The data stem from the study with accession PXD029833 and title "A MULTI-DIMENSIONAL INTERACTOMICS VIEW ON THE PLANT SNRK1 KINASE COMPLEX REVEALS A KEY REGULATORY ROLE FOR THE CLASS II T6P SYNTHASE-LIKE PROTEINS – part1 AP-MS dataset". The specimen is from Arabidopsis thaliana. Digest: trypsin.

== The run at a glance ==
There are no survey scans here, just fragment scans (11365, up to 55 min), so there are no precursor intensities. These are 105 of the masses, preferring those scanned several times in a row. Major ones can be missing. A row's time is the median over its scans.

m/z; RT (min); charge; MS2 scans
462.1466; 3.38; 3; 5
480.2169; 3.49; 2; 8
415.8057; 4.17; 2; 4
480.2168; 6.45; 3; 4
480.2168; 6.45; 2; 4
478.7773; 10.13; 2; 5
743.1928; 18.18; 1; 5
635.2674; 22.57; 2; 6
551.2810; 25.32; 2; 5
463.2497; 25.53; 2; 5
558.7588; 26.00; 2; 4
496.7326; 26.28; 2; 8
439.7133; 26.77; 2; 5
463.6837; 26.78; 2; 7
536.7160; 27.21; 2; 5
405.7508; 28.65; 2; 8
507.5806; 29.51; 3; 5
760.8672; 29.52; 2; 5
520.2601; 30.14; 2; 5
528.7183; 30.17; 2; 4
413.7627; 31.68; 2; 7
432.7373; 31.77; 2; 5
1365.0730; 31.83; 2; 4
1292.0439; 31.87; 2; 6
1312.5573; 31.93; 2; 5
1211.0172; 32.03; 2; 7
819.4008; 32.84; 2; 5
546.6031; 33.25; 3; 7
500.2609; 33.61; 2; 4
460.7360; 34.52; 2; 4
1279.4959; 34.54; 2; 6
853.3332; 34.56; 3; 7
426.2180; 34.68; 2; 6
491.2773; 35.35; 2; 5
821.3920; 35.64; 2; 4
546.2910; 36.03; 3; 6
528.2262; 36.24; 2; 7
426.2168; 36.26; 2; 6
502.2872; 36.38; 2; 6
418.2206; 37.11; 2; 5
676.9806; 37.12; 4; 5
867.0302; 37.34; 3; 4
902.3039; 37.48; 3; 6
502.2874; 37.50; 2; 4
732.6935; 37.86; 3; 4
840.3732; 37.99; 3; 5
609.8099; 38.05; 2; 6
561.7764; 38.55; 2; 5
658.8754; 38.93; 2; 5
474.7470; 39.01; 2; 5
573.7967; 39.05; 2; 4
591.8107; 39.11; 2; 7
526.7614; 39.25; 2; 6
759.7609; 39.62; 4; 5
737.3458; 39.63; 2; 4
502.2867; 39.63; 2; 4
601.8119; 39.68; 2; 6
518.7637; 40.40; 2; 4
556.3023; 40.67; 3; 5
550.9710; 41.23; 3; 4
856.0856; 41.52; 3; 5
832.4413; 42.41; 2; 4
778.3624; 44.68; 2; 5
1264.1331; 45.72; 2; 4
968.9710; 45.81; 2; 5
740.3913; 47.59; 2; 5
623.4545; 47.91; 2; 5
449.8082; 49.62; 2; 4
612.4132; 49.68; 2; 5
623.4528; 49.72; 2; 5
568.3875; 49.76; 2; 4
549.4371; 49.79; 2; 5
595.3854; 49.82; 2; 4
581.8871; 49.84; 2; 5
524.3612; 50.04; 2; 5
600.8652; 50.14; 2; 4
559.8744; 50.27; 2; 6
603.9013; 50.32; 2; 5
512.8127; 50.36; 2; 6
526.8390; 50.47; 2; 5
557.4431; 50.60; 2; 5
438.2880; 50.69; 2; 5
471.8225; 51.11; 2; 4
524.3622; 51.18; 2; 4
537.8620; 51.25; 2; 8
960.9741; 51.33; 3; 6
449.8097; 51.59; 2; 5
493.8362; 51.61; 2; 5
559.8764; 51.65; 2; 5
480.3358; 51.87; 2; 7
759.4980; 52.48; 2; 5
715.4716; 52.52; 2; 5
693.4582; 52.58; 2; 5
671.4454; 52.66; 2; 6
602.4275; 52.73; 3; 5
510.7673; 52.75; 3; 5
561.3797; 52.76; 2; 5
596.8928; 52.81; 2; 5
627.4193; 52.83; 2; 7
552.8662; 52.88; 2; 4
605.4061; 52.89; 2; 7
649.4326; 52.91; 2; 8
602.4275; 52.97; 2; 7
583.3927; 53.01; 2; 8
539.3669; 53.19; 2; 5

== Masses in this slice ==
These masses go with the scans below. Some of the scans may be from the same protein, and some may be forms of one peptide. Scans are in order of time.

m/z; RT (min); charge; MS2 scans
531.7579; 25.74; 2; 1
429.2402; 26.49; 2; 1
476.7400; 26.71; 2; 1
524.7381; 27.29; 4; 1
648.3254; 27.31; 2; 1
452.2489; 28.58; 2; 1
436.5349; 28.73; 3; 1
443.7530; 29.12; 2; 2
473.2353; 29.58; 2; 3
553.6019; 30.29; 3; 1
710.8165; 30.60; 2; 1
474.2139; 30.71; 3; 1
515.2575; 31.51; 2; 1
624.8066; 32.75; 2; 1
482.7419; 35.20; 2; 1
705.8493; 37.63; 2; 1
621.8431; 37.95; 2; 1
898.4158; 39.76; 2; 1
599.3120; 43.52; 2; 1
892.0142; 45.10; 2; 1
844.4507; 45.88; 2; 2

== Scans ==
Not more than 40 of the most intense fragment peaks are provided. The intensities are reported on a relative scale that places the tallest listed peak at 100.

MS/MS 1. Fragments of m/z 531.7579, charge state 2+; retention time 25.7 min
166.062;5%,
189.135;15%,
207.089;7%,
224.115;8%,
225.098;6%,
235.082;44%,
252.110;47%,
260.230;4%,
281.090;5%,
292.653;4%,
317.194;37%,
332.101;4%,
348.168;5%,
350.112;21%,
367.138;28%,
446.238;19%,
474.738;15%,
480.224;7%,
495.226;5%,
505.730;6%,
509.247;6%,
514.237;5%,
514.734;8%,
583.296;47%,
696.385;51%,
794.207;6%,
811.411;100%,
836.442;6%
Putative peptide: NHDLHEQR(+14.02), probability 0.85
Protein: UTP:RNA uridylyltransferase 1 (URT1, O64642)
Identified fragments: 189.135 is y1 | 224.115 is a2 | 235.082 is b2-NH3 | 252.110 is b2 | 317.194 is y2 | 350.112 is b3-NH3 | 367.138 is b3 | 446.238 is y3 | 474.738 is y7++ | 480.224 is b4 | 495.226 is internal DLHE | 583.296 is y4 | 696.385 is y5 | 811.411 is y6

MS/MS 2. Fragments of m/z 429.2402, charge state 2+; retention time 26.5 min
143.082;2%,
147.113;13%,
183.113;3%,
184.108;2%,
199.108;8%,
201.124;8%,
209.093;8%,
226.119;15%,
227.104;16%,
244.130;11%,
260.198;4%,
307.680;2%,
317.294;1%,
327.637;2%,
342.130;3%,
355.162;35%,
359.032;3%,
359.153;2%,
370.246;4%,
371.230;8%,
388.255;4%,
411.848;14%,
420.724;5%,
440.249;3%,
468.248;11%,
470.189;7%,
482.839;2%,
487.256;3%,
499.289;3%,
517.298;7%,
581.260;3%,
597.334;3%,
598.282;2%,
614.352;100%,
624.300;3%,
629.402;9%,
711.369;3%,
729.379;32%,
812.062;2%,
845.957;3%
Putative peptide: KDPEQIK, probability 0.99
Protein: Protein EARLY FLOWERING 5 (ELF5, Q9LV14)
Identified fragments: 147.113 is y1 | 226.119 is b2-H2O | 227.104 is b2-NH3 | 244.130 is b2 | 260.198 is y2 | 307.680 is y5++ | 342.130 is internal DPE | 355.162 is internal PEQ | 370.246 is y3-H2O | 371.230 is y3-NH3 | 388.255 is y3 | 420.724 is parent-NH3++ | 468.248 is internal PEQI | 470.189 is internal DPEQ | 499.289 is y4-H2O | 517.298 is y4 | 581.260 is b5-NH3 | 598.282 is b5 | 614.352 is y5 | 711.369 is b6 | 729.379 is y6

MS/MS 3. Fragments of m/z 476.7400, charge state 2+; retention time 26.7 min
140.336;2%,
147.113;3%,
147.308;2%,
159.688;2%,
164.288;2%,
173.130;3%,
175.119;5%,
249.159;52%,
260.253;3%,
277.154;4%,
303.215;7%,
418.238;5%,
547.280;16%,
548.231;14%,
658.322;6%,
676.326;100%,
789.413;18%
Putative peptide: YIEEDRK, probability 0.99
Protein: hypothetical protein (AT9943_LOCUS17971, A0A7G2FB81)
Identified fragments: 147.113 is y1 | 249.159 is a2 | 277.154 is b2 | 303.215 is y2 | 418.238 is y3 | 547.280 is y4 | 658.322 is y5-H2O | 676.326 is y5 | 789.413 is y6

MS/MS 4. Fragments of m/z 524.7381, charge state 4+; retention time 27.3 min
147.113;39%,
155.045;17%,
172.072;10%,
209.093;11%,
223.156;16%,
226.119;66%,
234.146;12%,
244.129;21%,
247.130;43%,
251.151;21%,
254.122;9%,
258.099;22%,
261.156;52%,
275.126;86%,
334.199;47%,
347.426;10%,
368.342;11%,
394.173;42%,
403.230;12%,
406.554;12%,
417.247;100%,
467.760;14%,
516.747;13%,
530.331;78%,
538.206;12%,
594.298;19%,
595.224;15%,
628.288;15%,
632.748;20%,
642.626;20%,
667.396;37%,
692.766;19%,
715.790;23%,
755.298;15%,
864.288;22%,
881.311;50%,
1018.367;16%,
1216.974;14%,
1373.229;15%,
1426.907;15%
Putative peptide: GNDNHNNDHHHHHLGVNK, probability 0.99
Protein: VQ domain-containing protein (At5g46780, A0A178UU33)
Identified fragments: 147.113 is y1 | 155.045 is b2-NH3 | 172.072 is b2 | 223.156 is internal HL-CO | 244.129 is y2-NH3 | 247.130 is internal HH-CO | 251.151 is internal HL | 261.156 is y2 | 275.126 is internal HH | 334.199 is y6++ | 417.247 is y4 | 530.331 is y5 | 538.206 is b5 | 667.396 is y6 | 864.288 is b8-NH3 | 881.311 is b8 | 1018.367 is b9

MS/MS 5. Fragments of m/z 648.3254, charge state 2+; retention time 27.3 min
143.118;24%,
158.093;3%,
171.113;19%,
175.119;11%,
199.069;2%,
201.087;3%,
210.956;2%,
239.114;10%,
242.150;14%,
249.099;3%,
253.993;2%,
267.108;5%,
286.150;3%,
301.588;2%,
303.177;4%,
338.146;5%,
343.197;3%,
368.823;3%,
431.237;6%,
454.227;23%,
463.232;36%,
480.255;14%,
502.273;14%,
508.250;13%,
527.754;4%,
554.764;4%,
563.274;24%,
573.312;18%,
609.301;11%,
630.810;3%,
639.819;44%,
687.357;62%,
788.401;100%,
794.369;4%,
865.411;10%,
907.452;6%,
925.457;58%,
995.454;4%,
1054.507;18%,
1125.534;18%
Putative peptide: GIAEHTNAAQQR, probability 0.99
Protein: Enhancer of mRNA-decapping protein 4 (VCS, Q9LTT8)
Identified fragments: 143.118 is a2 | 158.093 is y1-NH3 | 171.113 is b2 | 175.119 is y1 | 201.087 is internal AE | 239.114 is internal HT | 242.150 is b3 | 249.099 is internal EH-H2O | 267.108 is internal EH | 286.150 is y2-NH3 | 303.177 is y2 | 338.146 is internal AEH | 431.237 is y3 | 454.227 is y8-H2O++ | 463.232 is y8++ | 480.255 is a5 | 502.273 is y4 | 508.250 is b5 | 527.754 is y9++ | 554.764 is y10-NH3++ | 563.274 is y10++ | 573.312 is y5 | 609.301 is b6 | 639.819 is parent-NH3++ | 687.357 is y6 | 788.401 is y7 | 794.369 is b8 | 865.411 is b9 | 907.452 is y8-H2O | 925.457 is y8 | 1054.507 is y9 | 1125.534 is y10

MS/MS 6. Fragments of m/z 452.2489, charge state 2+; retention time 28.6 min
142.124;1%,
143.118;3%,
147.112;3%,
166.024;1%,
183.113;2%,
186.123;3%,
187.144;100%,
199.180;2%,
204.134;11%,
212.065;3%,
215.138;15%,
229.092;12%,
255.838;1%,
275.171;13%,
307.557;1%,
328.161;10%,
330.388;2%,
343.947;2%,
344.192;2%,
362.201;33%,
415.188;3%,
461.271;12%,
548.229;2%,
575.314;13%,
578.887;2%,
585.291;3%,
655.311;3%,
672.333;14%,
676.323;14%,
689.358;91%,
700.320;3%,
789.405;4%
Putative peptide: TLNNVSAGK, probability 0.99
Protein: 26S proteasome non-ATPase regulatory subunit 12 homolog A (RPN5A, Q9FIB6)
Identified fragments: 147.112 is y1 | 186.123 is y2-H2O | 187.144 is a2 | 204.134 is y2 | 215.138 is b2 | 229.092 is internal NN | 275.171 is y3 | 328.161 is internal NNV | 344.192 is y4-H2O | 362.201 is y4 | 461.271 is y5 | 575.314 is y6 | 672.333 is y7-NH3 | 689.358 is y7

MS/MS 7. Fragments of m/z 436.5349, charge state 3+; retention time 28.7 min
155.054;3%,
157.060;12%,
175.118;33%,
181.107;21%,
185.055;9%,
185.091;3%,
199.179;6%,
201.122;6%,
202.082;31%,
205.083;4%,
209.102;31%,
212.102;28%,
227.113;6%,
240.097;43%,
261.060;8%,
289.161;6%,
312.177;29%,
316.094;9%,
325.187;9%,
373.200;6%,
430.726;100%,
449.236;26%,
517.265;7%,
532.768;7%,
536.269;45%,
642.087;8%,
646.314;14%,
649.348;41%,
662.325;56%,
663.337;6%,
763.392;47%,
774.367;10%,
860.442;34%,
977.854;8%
Putative peptide: SNMDPNLSHHR, probability 0.99
Protein: UTP:RNA uridylyltransferase 1 (URT1, O64642)
Identified fragments: 175.118 is y1 | 185.055 is b2-NH3 | 201.122 is internal LS | 202.082 is b2 | 212.102 is internal PN | 312.177 is y2 | 316.094 is b3-NH3 | 325.187 is internal PNL | 373.200 is y6-H2O++ | 430.726 is y7++ | 449.236 is y3 | 536.269 is y4 | 649.348 is y5 | 763.392 is y6 | 860.442 is y7

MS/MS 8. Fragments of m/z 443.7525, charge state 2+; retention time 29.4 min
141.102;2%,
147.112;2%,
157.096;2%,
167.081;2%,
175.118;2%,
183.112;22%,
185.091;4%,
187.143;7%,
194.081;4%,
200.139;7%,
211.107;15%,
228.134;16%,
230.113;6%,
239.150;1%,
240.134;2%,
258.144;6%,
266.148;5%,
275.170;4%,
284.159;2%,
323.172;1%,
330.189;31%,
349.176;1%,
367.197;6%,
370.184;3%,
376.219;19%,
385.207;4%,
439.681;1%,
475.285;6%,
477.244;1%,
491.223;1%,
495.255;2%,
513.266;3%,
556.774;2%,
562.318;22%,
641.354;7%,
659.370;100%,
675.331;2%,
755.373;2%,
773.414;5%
Putative peptide: LNPSVTQK, probability 0.99
Protein: Protein transport protein SEC23 G (SEC23G, Q84WI4)
Identified fragments: 147.112 is y1 | 157.096 is internal PS-CO | 167.081 is internal PS-H2O | 185.091 is internal PS | 200.139 is a2 | 211.107 is b2-NH3 | 228.134 is b2 | 230.113 is internal TQ | 258.144 is y2-NH3 | 266.148 is internal PSV-H2O | 275.170 is y2 | 284.159 is internal PSV | 330.189 is y6++ | 376.219 is y3 | 385.207 is internal PSVT | 475.285 is y4 | 513.266 is internal PSVTQ | 562.318 is y5 | 641.354 is y6-H2O | 659.370 is y6 | 773.414 is y7

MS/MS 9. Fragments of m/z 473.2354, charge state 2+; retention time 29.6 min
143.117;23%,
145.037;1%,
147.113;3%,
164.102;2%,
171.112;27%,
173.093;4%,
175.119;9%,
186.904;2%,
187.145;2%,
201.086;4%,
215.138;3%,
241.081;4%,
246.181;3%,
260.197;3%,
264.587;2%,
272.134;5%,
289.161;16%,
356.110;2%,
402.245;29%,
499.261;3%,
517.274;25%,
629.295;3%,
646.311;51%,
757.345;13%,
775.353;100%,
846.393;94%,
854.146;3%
Putative peptide: VAEEDLNR, probability 0.99
Protein: T-complex protein 1 subunit eta (CCT7, Q9SF16)
Identified fragments: 143.117 is a2 | 171.112 is b2 | 173.093 is internal AE-CO | 175.119 is y1 | 201.086 is internal AE | 272.134 is y2-NH3 | 289.161 is y2 | 402.245 is y3 | 499.261 is y4-H2O | 517.274 is y4 | 646.311 is y5 | 757.345 is y6-H2O | 775.353 is y6 | 846.393 is y7

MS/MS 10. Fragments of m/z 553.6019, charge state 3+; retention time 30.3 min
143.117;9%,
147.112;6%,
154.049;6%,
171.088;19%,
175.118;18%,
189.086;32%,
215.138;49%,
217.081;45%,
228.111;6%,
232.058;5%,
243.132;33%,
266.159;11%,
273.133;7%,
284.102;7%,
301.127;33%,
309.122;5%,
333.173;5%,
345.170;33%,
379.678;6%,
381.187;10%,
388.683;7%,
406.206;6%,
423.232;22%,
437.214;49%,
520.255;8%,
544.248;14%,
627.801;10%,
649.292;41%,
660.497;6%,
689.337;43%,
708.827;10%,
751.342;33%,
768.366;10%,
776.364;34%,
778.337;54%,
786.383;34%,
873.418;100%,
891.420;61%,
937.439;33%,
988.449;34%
Putative peptide: LEYHKDPSHETFR, probability 0.99
Protein: Protein transport protein SEC23 G (SEC23G, Q84WI4)
Identified fragments: 175.118 is y1 | 215.138 is a2 | 243.132 is b2 | 266.159 is internal HK | 273.133 is internal YH-CO | 301.127 is internal YH | 345.170 is y5++ | 379.678 is y6-H2O++ | 381.187 is internal HKD | 388.683 is y6++ | 406.206 is y3-NH3 | 423.232 is y3 | 437.214 is y7++ | 544.248 is internal YHKD | 689.337 is y5 | 708.827 is y11++ | 768.366 is b6-H2O | 776.364 is y6 | 786.383 is b6 | 873.418 is y7 | 988.449 is y8

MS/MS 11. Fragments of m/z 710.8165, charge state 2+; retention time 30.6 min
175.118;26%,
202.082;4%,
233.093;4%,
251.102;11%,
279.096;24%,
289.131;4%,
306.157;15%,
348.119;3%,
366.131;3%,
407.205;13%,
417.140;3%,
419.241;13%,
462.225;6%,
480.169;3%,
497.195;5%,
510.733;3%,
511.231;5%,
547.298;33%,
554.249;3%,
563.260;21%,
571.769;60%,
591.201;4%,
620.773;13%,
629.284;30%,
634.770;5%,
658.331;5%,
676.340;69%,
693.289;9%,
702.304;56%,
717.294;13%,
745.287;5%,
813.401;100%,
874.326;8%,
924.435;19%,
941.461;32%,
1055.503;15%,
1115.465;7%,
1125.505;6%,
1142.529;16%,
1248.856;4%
Putative peptide: YDSNQHEQLMR, probability 0.99
Protein: UTP:RNA uridylyltransferase 1 (URT1, O64642)
Identified fragments: 175.118 is y1 | 202.082 is internal SN | 251.102 is a2 | 279.096 is b2 | 289.131 is y2-NH3 | 306.157 is y2 | 348.119 is b3-H2O | 366.131 is b3 | 407.205 is y6++ | 419.241 is y3 | 462.225 is y7-H2O++ | 480.169 is b4 | 547.298 is y4 | 563.260 is y9-NH3++ | 571.769 is y9++ | 591.201 is b5-NH3 | 620.773 is y10-NH3++ | 629.284 is y10++ | 658.331 is y5-H2O | 676.340 is y5 | 702.304 is parent-NH3++ | 717.294 is a6 | 745.287 is b6 | 813.401 is y6 | 874.326 is b7 | 924.435 is y7-NH3 | 941.461 is y7 | 1055.503 is y8 | 1115.465 is b9 | 1125.505 is y9-NH3 | 1142.529 is y9

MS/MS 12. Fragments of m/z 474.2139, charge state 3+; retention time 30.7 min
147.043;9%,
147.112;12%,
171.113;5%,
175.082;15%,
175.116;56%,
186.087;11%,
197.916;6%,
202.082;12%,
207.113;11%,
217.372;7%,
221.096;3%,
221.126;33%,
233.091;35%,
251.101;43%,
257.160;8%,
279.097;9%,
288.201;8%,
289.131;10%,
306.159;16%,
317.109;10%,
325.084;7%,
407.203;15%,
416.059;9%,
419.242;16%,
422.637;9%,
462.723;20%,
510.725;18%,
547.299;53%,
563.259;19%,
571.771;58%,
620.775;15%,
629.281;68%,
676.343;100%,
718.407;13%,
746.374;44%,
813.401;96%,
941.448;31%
Same neutral mass as scan 11, at another charge and at about the same time. The peaks in common include scan 11's y3, y4, y5, y6, y6++, y7, y9++ and y10++.
Putative peptide: YDSNQHEQLMR, probability 0.99
Protein: UTP:RNA uridylyltransferase 1 (URT1, O64642)
Identified fragments: 175.116 is y1 | 202.082 is internal SN | 251.101 is a2 | 279.097 is b2 | 289.131 is y2-NH3 | 306.159 is y2 | 317.109 is internal DSN | 407.203 is y6++ | 419.242 is y3 | 462.723 is y7-NH3++ | 547.299 is y4 | 563.259 is y9-NH3++ | 571.771 is y9++ | 620.775 is y10-NH3++ | 629.281 is y10++ | 676.343 is y5 | 813.401 is y6 | 941.448 is y7

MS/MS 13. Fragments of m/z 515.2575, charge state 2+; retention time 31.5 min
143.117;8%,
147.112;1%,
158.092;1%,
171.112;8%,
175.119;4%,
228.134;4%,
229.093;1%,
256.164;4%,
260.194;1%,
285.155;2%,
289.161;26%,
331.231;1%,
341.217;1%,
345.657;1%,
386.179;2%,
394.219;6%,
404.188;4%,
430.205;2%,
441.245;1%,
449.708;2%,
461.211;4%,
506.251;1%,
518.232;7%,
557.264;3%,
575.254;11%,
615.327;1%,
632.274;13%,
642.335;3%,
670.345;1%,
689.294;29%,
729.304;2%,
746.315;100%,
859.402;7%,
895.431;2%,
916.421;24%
Putative peptide: IGIGGGGGGN(+0.98)GGR, probability 0.99
Protein: Flowering time control protein FCA (C24_LOCUS18204, A0A5S9XUY3)
Identified fragments: 143.117 is a2 | 158.092 is y1-NH3 | 171.112 is b2 | 175.119 is y1 | 228.134 is internal GIG | 229.093 is internal GGGG | 285.155 is internal GIGG | 289.161 is y3 | 341.217 is b4 | 386.179 is y4-H2O | 404.188 is y4 | 430.205 is y11++ | 461.211 is y5 | 506.251 is parent-H2O++ | 518.232 is y6 | 575.254 is y7 | 632.274 is y8 | 689.294 is y9 | 746.315 is y10 | 859.402 is y11 | 916.421 is y12

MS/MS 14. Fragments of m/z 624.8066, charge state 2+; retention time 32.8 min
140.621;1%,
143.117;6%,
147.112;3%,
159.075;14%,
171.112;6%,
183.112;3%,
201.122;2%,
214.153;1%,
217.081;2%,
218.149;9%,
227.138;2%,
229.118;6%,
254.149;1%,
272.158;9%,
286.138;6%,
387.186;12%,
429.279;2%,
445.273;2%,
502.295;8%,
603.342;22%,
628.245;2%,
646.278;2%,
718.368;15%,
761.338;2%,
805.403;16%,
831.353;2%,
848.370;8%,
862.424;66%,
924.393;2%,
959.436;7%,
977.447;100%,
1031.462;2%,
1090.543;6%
Putative peptide: TGLDGSDTGNIAK, probability 0.99
Protein: NUFIP (AXX17_At5g18230, A0A178UB40)
Identified fragments: 143.117 is internal GL-CO | 147.112 is y1 | 159.075 is b2 | 171.112 is internal GL | 201.122 is y2-NH3 | 217.081 is internal DT | 218.149 is y2 | 229.118 is internal LD | 254.149 is b3-H2O | 272.158 is b3 | 286.138 is internal GLD | 387.186 is b4 | 445.273 is y4 | 502.295 is y5 | 603.342 is y6 | 718.368 is y7 | 805.403 is y8 | 862.424 is y9 | 959.436 is y10-H2O | 977.447 is y10 | 1031.462 is b11 | 1090.543 is y11

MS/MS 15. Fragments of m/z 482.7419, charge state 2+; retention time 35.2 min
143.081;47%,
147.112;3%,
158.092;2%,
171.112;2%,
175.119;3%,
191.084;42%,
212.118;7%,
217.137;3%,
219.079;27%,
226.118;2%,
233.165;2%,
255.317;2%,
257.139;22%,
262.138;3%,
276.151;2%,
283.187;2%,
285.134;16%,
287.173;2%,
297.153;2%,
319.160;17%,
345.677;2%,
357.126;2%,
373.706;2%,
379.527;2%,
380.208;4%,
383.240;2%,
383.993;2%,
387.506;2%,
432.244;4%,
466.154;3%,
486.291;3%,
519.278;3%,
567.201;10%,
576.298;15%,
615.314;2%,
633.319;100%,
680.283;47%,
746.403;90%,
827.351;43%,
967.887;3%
Putative peptide: SMIGGSLGDK, probability 0.99
Protein: 26S proteasome non-ATPase regulatory subunit 12 homolog A (RPN5A, Q9FIB6)
Identified fragments: 147.112 is y1 | 171.112 is internal IG | 191.084 is a2 | 219.079 is b2 | 262.138 is y2 | 319.160 is y3 | 373.706 is y8++ | 432.244 is y4 | 519.278 is y5 | 576.298 is y6 | 633.319 is y7 | 746.403 is y8

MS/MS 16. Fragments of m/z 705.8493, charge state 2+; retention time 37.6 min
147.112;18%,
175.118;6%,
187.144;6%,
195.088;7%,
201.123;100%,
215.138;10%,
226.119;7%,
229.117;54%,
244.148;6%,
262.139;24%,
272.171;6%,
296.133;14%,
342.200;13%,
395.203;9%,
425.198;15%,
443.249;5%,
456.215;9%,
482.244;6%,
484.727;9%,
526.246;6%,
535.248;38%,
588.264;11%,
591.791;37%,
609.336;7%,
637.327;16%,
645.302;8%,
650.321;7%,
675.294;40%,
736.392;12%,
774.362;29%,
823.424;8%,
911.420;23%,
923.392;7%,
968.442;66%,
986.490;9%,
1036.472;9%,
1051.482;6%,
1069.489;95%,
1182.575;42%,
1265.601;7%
Putative peptide: DIITGHVSYYDK, probability 0.99
Protein: Protein transport protein SEC23 G (SEC23G, Q84WI4)
Identified fragments: 147.112 is y1 | 187.144 is internal IT-CO | 195.088 is internal GH | 201.123 is a2 | 215.138 is internal IT | 229.117 is b2 | 262.139 is y2 | 296.133 is internal TGH | 342.200 is b3 | 395.203 is internal TGHV | 425.198 is y3 | 443.249 is b4 | 456.215 is y7++ | 484.727 is y8++ | 526.246 is y9-H2O++ | 535.248 is y9++ | 588.264 is y4 | 591.791 is y10++ | 609.336 is a6 | 637.327 is b6 | 675.294 is y5 | 736.392 is b7 | 774.362 is y6 | 823.424 is b8 | 911.420 is y7 | 968.442 is y8 | 986.490 is b9 | 1051.482 is y9-H2O | 1069.489 is y9 | 1182.575 is y10

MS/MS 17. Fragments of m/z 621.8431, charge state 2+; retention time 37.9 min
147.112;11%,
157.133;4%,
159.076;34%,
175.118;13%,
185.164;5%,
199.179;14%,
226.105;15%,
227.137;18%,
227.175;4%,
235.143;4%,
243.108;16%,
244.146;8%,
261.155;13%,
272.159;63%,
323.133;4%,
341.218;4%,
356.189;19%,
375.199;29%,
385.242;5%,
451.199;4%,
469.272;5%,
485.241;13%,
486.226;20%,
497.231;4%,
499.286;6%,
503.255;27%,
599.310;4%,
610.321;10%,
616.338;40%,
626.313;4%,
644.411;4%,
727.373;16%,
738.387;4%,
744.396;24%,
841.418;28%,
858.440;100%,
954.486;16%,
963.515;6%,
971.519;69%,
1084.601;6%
Putative peptide: SALLNQLQNNK, probability 0.99
Protein: Zinc finger CCCH domain-containing protein 56 (At5g12850, Q9LXV4)
Identified fragments: 147.112 is y1 | 159.076 is b2 | 199.179 is internal LL-CO | 227.175 is internal LL | 243.108 is internal NQ | 261.155 is y2 | 272.159 is b3 | 341.218 is internal LLN | 356.189 is internal LNQ | 375.199 is y3 | 385.242 is b4 | 469.272 is internal LLNQ | 485.241 is y4-H2O | 486.226 is y4-NH3 | 499.286 is b5 | 503.255 is y4 | 599.310 is y5-NH3 | 610.321 is b6-NH3 | 616.338 is y5 | 727.373 is y6-NH3 | 744.396 is y6 | 841.418 is y7-NH3 | 858.440 is y7 | 954.486 is y8-NH3 | 971.519 is y8 | 1084.601 is y9

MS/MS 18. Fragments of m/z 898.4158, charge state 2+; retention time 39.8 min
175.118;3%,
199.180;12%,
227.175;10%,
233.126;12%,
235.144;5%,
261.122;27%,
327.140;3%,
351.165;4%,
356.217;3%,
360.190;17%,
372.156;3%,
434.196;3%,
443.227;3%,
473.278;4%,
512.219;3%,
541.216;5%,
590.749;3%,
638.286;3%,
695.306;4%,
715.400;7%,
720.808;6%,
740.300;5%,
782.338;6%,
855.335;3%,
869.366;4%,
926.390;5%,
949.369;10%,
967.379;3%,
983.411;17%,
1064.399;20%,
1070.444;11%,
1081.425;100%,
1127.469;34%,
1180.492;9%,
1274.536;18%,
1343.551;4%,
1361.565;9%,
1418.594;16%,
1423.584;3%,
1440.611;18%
Putative peptide: LLEPYVPEDNNGQGHN, probability 0.99
Protein: a variant or close relative of UTP:RNA uridylyltransferase 1 (URT1, O64642)
Identified fragments: 199.180 is a2 | 227.175 is b2 | 233.126 is internal PY-CO | 261.122 is internal PY | 327.140 is y3 | 356.217 is b3 | 360.190 is internal PYV | 512.219 is y5 | 541.216 is y10++ | 590.749 is y11++ | 715.400 is b6 | 720.808 is y13++ | 740.300 is y7 | 855.335 is y8 | 1064.399 is y10-NH3 | 1081.425 is y10 | 1180.492 is y11 | 1343.551 is y12 | 1423.584 is y13-NH3 | 1440.611 is y13
Another precursor seems to contribute: SSGFGSFGSGGSSGGFGSDR, charge 2, m/z 898.88; its peaks: 175.118 is y1 | 434.196 is y4 | 638.286 is y6 | 695.306 is y7 | 782.338 is y8 | 869.366 is y9 | 926.390 is y10 | 983.411 is y11 | 1070.444 is y12 | 1127.469 is y13 | 1274.536 is y14 | 1361.565 is y15 | 1418.594 is y16

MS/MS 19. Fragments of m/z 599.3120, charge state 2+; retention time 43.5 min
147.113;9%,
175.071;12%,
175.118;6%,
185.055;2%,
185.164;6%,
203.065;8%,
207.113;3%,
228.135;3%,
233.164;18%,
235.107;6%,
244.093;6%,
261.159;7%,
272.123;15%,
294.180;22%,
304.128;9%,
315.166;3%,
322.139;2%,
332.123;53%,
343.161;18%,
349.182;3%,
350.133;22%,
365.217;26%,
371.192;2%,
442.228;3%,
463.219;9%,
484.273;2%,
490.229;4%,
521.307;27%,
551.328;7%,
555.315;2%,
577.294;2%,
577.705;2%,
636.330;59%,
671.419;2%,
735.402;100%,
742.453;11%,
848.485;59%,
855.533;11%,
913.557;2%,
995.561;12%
Putative peptide: DSFLVDGVAFK, probability 0.99
Protein: T-complex protein 1 subunit eta (CCT7, Q9SF16)
Identified fragments: 147.113 is y1 | 175.071 is a2 | 185.055 is b2-H2O | 203.065 is b2 | 207.113 is internal SF-CO | 228.135 is internal GVA | 235.107 is internal SF | 261.159 is y5++ | 272.123 is internal VDG | 294.180 is y2 | 322.139 is a3 | 332.123 is b3-H2O | 350.133 is b3 | 365.217 is y3 | 371.192 is internal VDGV | 463.219 is b4 | 521.307 is y5 | 636.330 is y6 | 735.402 is y7 | 848.485 is y8 | 995.561 is y9
Another precursor seems to contribute: DAGVIAGLNVLR, charge 2, m/z 599.35; its peaks: 175.118 is y1 | 244.093 is b3 | 343.161 is b4 | 671.419 is y6 | 742.453 is y7 | 855.533 is y8

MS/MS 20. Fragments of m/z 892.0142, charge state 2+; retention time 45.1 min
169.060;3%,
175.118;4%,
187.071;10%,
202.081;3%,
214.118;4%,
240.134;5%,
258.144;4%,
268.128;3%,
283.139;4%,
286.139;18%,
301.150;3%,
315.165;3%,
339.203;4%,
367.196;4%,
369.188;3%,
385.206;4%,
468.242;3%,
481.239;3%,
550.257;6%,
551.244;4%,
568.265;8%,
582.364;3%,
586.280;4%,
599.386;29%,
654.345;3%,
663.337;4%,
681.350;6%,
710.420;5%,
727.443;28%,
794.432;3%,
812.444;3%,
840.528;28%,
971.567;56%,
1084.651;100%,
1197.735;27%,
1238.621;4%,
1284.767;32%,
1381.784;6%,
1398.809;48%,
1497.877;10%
Putative peptide: EGVVNSIIMIQPTLLR, probability 0.99
Protein: Protein transport protein SEC23 G (SEC23G, Q84WI4)
Identified fragments: 169.060 is b2-H2O | 175.118 is y1 | 187.071 is b2 | 202.081 is internal NS | 214.118 is internal VN | 258.144 is a3 | 268.128 is b3-H2O | 283.139 is internal VNS-H2O | 286.139 is b3 | 301.150 is internal VNS | 315.165 is internal NSI | 339.203 is internal IQP | 367.196 is b4-H2O | 385.206 is b4 | 481.239 is b5-H2O | 568.265 is b6-H2O | 582.364 is y5-NH3 | 586.280 is b6 | 599.386 is y5 | 681.350 is b7-H2O | 710.420 is y6-NH3 | 727.443 is y6 | 794.432 is b8-H2O | 812.444 is b8 | 840.528 is y7 | 971.567 is y8 | 1084.651 is y9 | 1197.735 is y10 | 1284.767 is y11 | 1381.784 is y12-NH3 | 1398.809 is y12 | 1497.877 is y13

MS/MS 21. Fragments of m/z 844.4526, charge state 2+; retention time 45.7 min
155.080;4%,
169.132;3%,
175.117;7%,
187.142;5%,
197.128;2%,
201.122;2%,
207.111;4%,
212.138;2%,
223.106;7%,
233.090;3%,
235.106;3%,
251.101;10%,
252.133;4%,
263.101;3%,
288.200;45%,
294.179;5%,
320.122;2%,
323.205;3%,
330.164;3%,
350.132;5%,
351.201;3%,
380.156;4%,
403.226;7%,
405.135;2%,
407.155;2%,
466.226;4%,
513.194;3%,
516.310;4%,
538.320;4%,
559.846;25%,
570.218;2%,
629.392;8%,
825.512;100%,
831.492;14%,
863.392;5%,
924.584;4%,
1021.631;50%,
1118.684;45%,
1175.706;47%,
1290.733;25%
Putative peptide: YSFDGPPVPVLLDIR, probability 0.99
Protein: Protein transport protein SEC23 G (SEC23G, Q84WI4)
Identified fragments: 155.080 is internal GP | 169.132 is internal PV-CO | 175.117 is y1 | 197.128 is internal PV | 207.111 is internal SF-CO | 223.106 is a2 | 233.090 is b2-H2O | 235.106 is internal SF | 251.101 is b2 | 252.133 is internal GPP | 263.101 is internal FD | 288.200 is y2 | 294.179 is internal PPV | 320.122 is internal FDG | 350.132 is internal SFD | 351.201 is internal GPPV | 380.156 is b3-H2O | 403.226 is y3 | 407.155 is internal SFDG | 513.194 is b4 | 516.310 is y4 | 538.320 is internal PVLLD | 559.846 is y10++ | 570.218 is b5 | 629.392 is y5 | 825.512 is y7 | 863.392 is b8 | 924.584 is y8 | 1021.631 is y9 | 1118.684 is y10 | 1175.706 is y11 | 1290.733 is y12

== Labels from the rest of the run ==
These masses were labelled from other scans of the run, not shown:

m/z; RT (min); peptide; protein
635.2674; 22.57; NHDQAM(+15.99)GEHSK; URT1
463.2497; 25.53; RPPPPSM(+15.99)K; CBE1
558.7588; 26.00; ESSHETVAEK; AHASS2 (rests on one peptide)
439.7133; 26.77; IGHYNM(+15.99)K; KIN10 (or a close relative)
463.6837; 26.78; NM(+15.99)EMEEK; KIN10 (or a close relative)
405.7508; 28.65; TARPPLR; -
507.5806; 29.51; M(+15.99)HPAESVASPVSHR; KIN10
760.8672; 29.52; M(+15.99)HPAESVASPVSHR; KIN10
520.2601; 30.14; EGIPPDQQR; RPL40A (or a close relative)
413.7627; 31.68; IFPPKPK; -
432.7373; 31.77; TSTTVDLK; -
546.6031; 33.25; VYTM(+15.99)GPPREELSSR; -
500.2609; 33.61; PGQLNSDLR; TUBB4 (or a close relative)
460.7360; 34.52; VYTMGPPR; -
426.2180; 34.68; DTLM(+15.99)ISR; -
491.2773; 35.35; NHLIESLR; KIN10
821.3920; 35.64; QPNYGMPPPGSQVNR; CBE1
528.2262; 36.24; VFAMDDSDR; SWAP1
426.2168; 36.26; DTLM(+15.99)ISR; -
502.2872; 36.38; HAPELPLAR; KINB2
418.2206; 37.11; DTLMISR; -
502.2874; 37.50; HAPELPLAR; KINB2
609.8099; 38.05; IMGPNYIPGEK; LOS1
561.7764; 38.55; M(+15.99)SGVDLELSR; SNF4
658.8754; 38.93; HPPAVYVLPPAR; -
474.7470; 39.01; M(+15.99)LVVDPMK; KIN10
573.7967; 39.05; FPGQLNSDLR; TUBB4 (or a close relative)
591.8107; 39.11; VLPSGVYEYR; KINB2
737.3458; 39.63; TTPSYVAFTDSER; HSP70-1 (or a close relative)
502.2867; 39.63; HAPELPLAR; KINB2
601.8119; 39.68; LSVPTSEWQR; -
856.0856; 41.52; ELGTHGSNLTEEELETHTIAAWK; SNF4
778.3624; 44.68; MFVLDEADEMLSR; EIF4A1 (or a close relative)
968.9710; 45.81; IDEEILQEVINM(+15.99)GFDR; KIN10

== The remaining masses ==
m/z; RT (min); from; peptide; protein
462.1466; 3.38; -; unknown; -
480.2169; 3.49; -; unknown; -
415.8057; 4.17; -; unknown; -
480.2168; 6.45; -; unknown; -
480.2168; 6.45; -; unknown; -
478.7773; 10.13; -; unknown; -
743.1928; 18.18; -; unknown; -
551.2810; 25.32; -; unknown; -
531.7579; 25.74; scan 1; NHDLHEQR(+14.02); URT1
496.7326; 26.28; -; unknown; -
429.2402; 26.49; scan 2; KDPEQIK; ELF5
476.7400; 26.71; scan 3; YIEEDRK; hypothetical protein (A0A7G2FB81)
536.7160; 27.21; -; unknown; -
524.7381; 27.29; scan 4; GNDNHNNDHHHHHLGVNK; VQ domain-containing protein (A0A178UU33)
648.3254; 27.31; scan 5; GIAEHTNAAQQR; VCS
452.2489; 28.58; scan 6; TLNNVSAGK; RPN5A
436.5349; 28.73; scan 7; SNMDPNLSHHR; URT1
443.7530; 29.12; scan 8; LNPSVTQK; SEC23G
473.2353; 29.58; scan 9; VAEEDLNR; CCT7
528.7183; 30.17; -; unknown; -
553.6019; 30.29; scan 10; LEYHKDPSHETFR; SEC23G
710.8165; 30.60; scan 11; YDSNQHEQLMR; URT1
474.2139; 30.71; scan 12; YDSNQHEQLMR; URT1
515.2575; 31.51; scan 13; IGIGGGGGGN(+0.98)GGR; Flowering time control protein FCA (A0A5S9XUY3)
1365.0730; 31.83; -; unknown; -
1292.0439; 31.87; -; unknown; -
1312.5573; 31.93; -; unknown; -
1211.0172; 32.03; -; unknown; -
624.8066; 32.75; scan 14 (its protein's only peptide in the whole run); TGLDGSDTGNIAK; NUFIP (A0A178UB40) (rests on one peptide)
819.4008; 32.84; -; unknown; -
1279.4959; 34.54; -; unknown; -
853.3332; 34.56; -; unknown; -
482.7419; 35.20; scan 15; SMIGGSLGDK; RPN5A
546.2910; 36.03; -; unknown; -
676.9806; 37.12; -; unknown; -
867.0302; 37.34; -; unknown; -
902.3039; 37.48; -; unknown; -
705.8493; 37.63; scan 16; DIITGHVSYYDK; SEC23G
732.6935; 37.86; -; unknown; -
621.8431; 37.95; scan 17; SALLNQLQNNK; At5g12850
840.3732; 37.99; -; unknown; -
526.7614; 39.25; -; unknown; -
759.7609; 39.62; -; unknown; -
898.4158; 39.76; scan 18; LLEPYVPEDNNGQGHN; a variant or close relative of URT1
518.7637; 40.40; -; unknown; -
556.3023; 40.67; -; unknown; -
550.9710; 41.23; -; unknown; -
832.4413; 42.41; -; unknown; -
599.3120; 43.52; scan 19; DSFLVDGVAFK; CCT7
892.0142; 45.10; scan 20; EGVVNSIIMIQPTLLR; SEC23G
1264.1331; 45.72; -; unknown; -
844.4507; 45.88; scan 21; YSFDGPPVPVLLDIR; SEC23G
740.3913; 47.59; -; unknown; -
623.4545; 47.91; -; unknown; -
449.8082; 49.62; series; probably a PEG-type polymer or detergent, in a series 44.026 Da apart in neutral mass; -
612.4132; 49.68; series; probably a PEG-type polymer or detergent, in a series 44.026 Da apart in neutral mass; -
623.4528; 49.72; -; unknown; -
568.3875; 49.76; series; probably a PEG-type polymer or detergent, in a series 44.026 Da apart in neutral mass; -
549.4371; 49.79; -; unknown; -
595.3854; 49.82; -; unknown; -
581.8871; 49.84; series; probably a PEG-type polymer or detergent, in a series 44.026 Da apart in neutral mass; -
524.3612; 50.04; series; probably a PEG-type polymer or detergent, in a series 44.026 Da apart in neutral mass; -
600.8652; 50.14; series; probably a PEG-type polymer or detergent, in a series 44.026 Da apart in neutral mass; -
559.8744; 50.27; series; probably a PEG-type polymer or detergent, in a series 44.026 Da apart in neutral mass; -
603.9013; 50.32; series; probably a PEG-type polymer or detergent, in a series 44.026 Da apart in neutral mass; -
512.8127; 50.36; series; probably a PEG-type polymer or detergent, in a series 44.026 Da apart in neutral mass; -
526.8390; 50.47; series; probably a PEG-type polymer or detergent, in a series 44.026 Da apart in neutral mass; -
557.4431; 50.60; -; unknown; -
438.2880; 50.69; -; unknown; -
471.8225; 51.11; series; probably a PEG-type polymer or detergent, in a series 44.026 Da apart in neutral mass; -
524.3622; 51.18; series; probably a PEG-type polymer or detergent, in a series 44.026 Da apart in neutral mass; -
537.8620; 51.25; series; probably a PEG-type polymer or detergent, in a series 44.026 Da apart in neutral mass; -
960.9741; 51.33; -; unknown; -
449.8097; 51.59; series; probably a PEG-type polymer or detergent, in a series 44.026 Da apart in neutral mass; -
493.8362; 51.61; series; probably a PEG-type polymer or detergent, in a series 44.026 Da apart in neutral mass; -
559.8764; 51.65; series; probably a PEG-type polymer or detergent, in a series 44.026 Da apart in neutral mass; -
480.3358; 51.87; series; probably a PEG-type polymer or detergent, in a series 44.026 Da apart in neutral mass; -
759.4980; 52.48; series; probably a PEG-type polymer or detergent, in a series 44.026 Da apart in neutral mass; -
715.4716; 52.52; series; probably a PEG-type polymer or detergent, in a series 44.026 Da apart in neutral mass; -
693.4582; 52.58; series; probably a PEG-type polymer or detergent, in a series 44.026 Da apart in neutral mass; -
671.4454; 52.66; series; probably a PEG-type polymer or detergent, in a series 44.026 Da apart in neutral mass; -
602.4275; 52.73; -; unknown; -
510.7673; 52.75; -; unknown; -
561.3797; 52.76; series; probably a PEG-type polymer or detergent, in a series 44.026 Da apart in neutral mass; -
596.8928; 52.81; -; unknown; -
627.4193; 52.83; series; probably a PEG-type polymer or detergent, in a series 44.026 Da apart in neutral mass; -
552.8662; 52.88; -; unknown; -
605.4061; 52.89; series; probably a PEG-type polymer or detergent, in a series 44.026 Da apart in neutral mass; -
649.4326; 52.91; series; probably a PEG-type polymer or detergent, in a series 44.026 Da apart in neutral mass; -
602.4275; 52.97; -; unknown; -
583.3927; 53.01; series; probably a PEG-type polymer or detergent, in a series 44.026 Da apart in neutral mass; -
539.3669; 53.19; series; probably a PEG-type polymer or detergent, in a series 44.026 Da apart in neutral mass; -

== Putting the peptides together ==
- Scans 1, 7, 11, 12 and 18: 4 peptides of UTP:RNA uridylyltransferase 1 (URT1, O64642) or of its close relatives.
- Scans 6 and 15: 2 peptides of 26S proteasome non-ATPase regulatory subunit 12 homolog A (RPN5A, Q9FIB6). These scans cover residues 94-102 and 323-332 of its 442 residues.
- Scans 8, 10, 16, 20 and 21: 5 peptides of Protein transport protein SEC23 G (SEC23G, Q84WI4). These scans cover residues 351-362, 644-674, 704-716 and 756-763 of its 794 residues.
- Scans 9 and 19: 2 peptides of T-complex protein 1 subunit eta (CCT7, Q9SF16). These scans cover residues 210-220 and 317-324 of its 557 residues.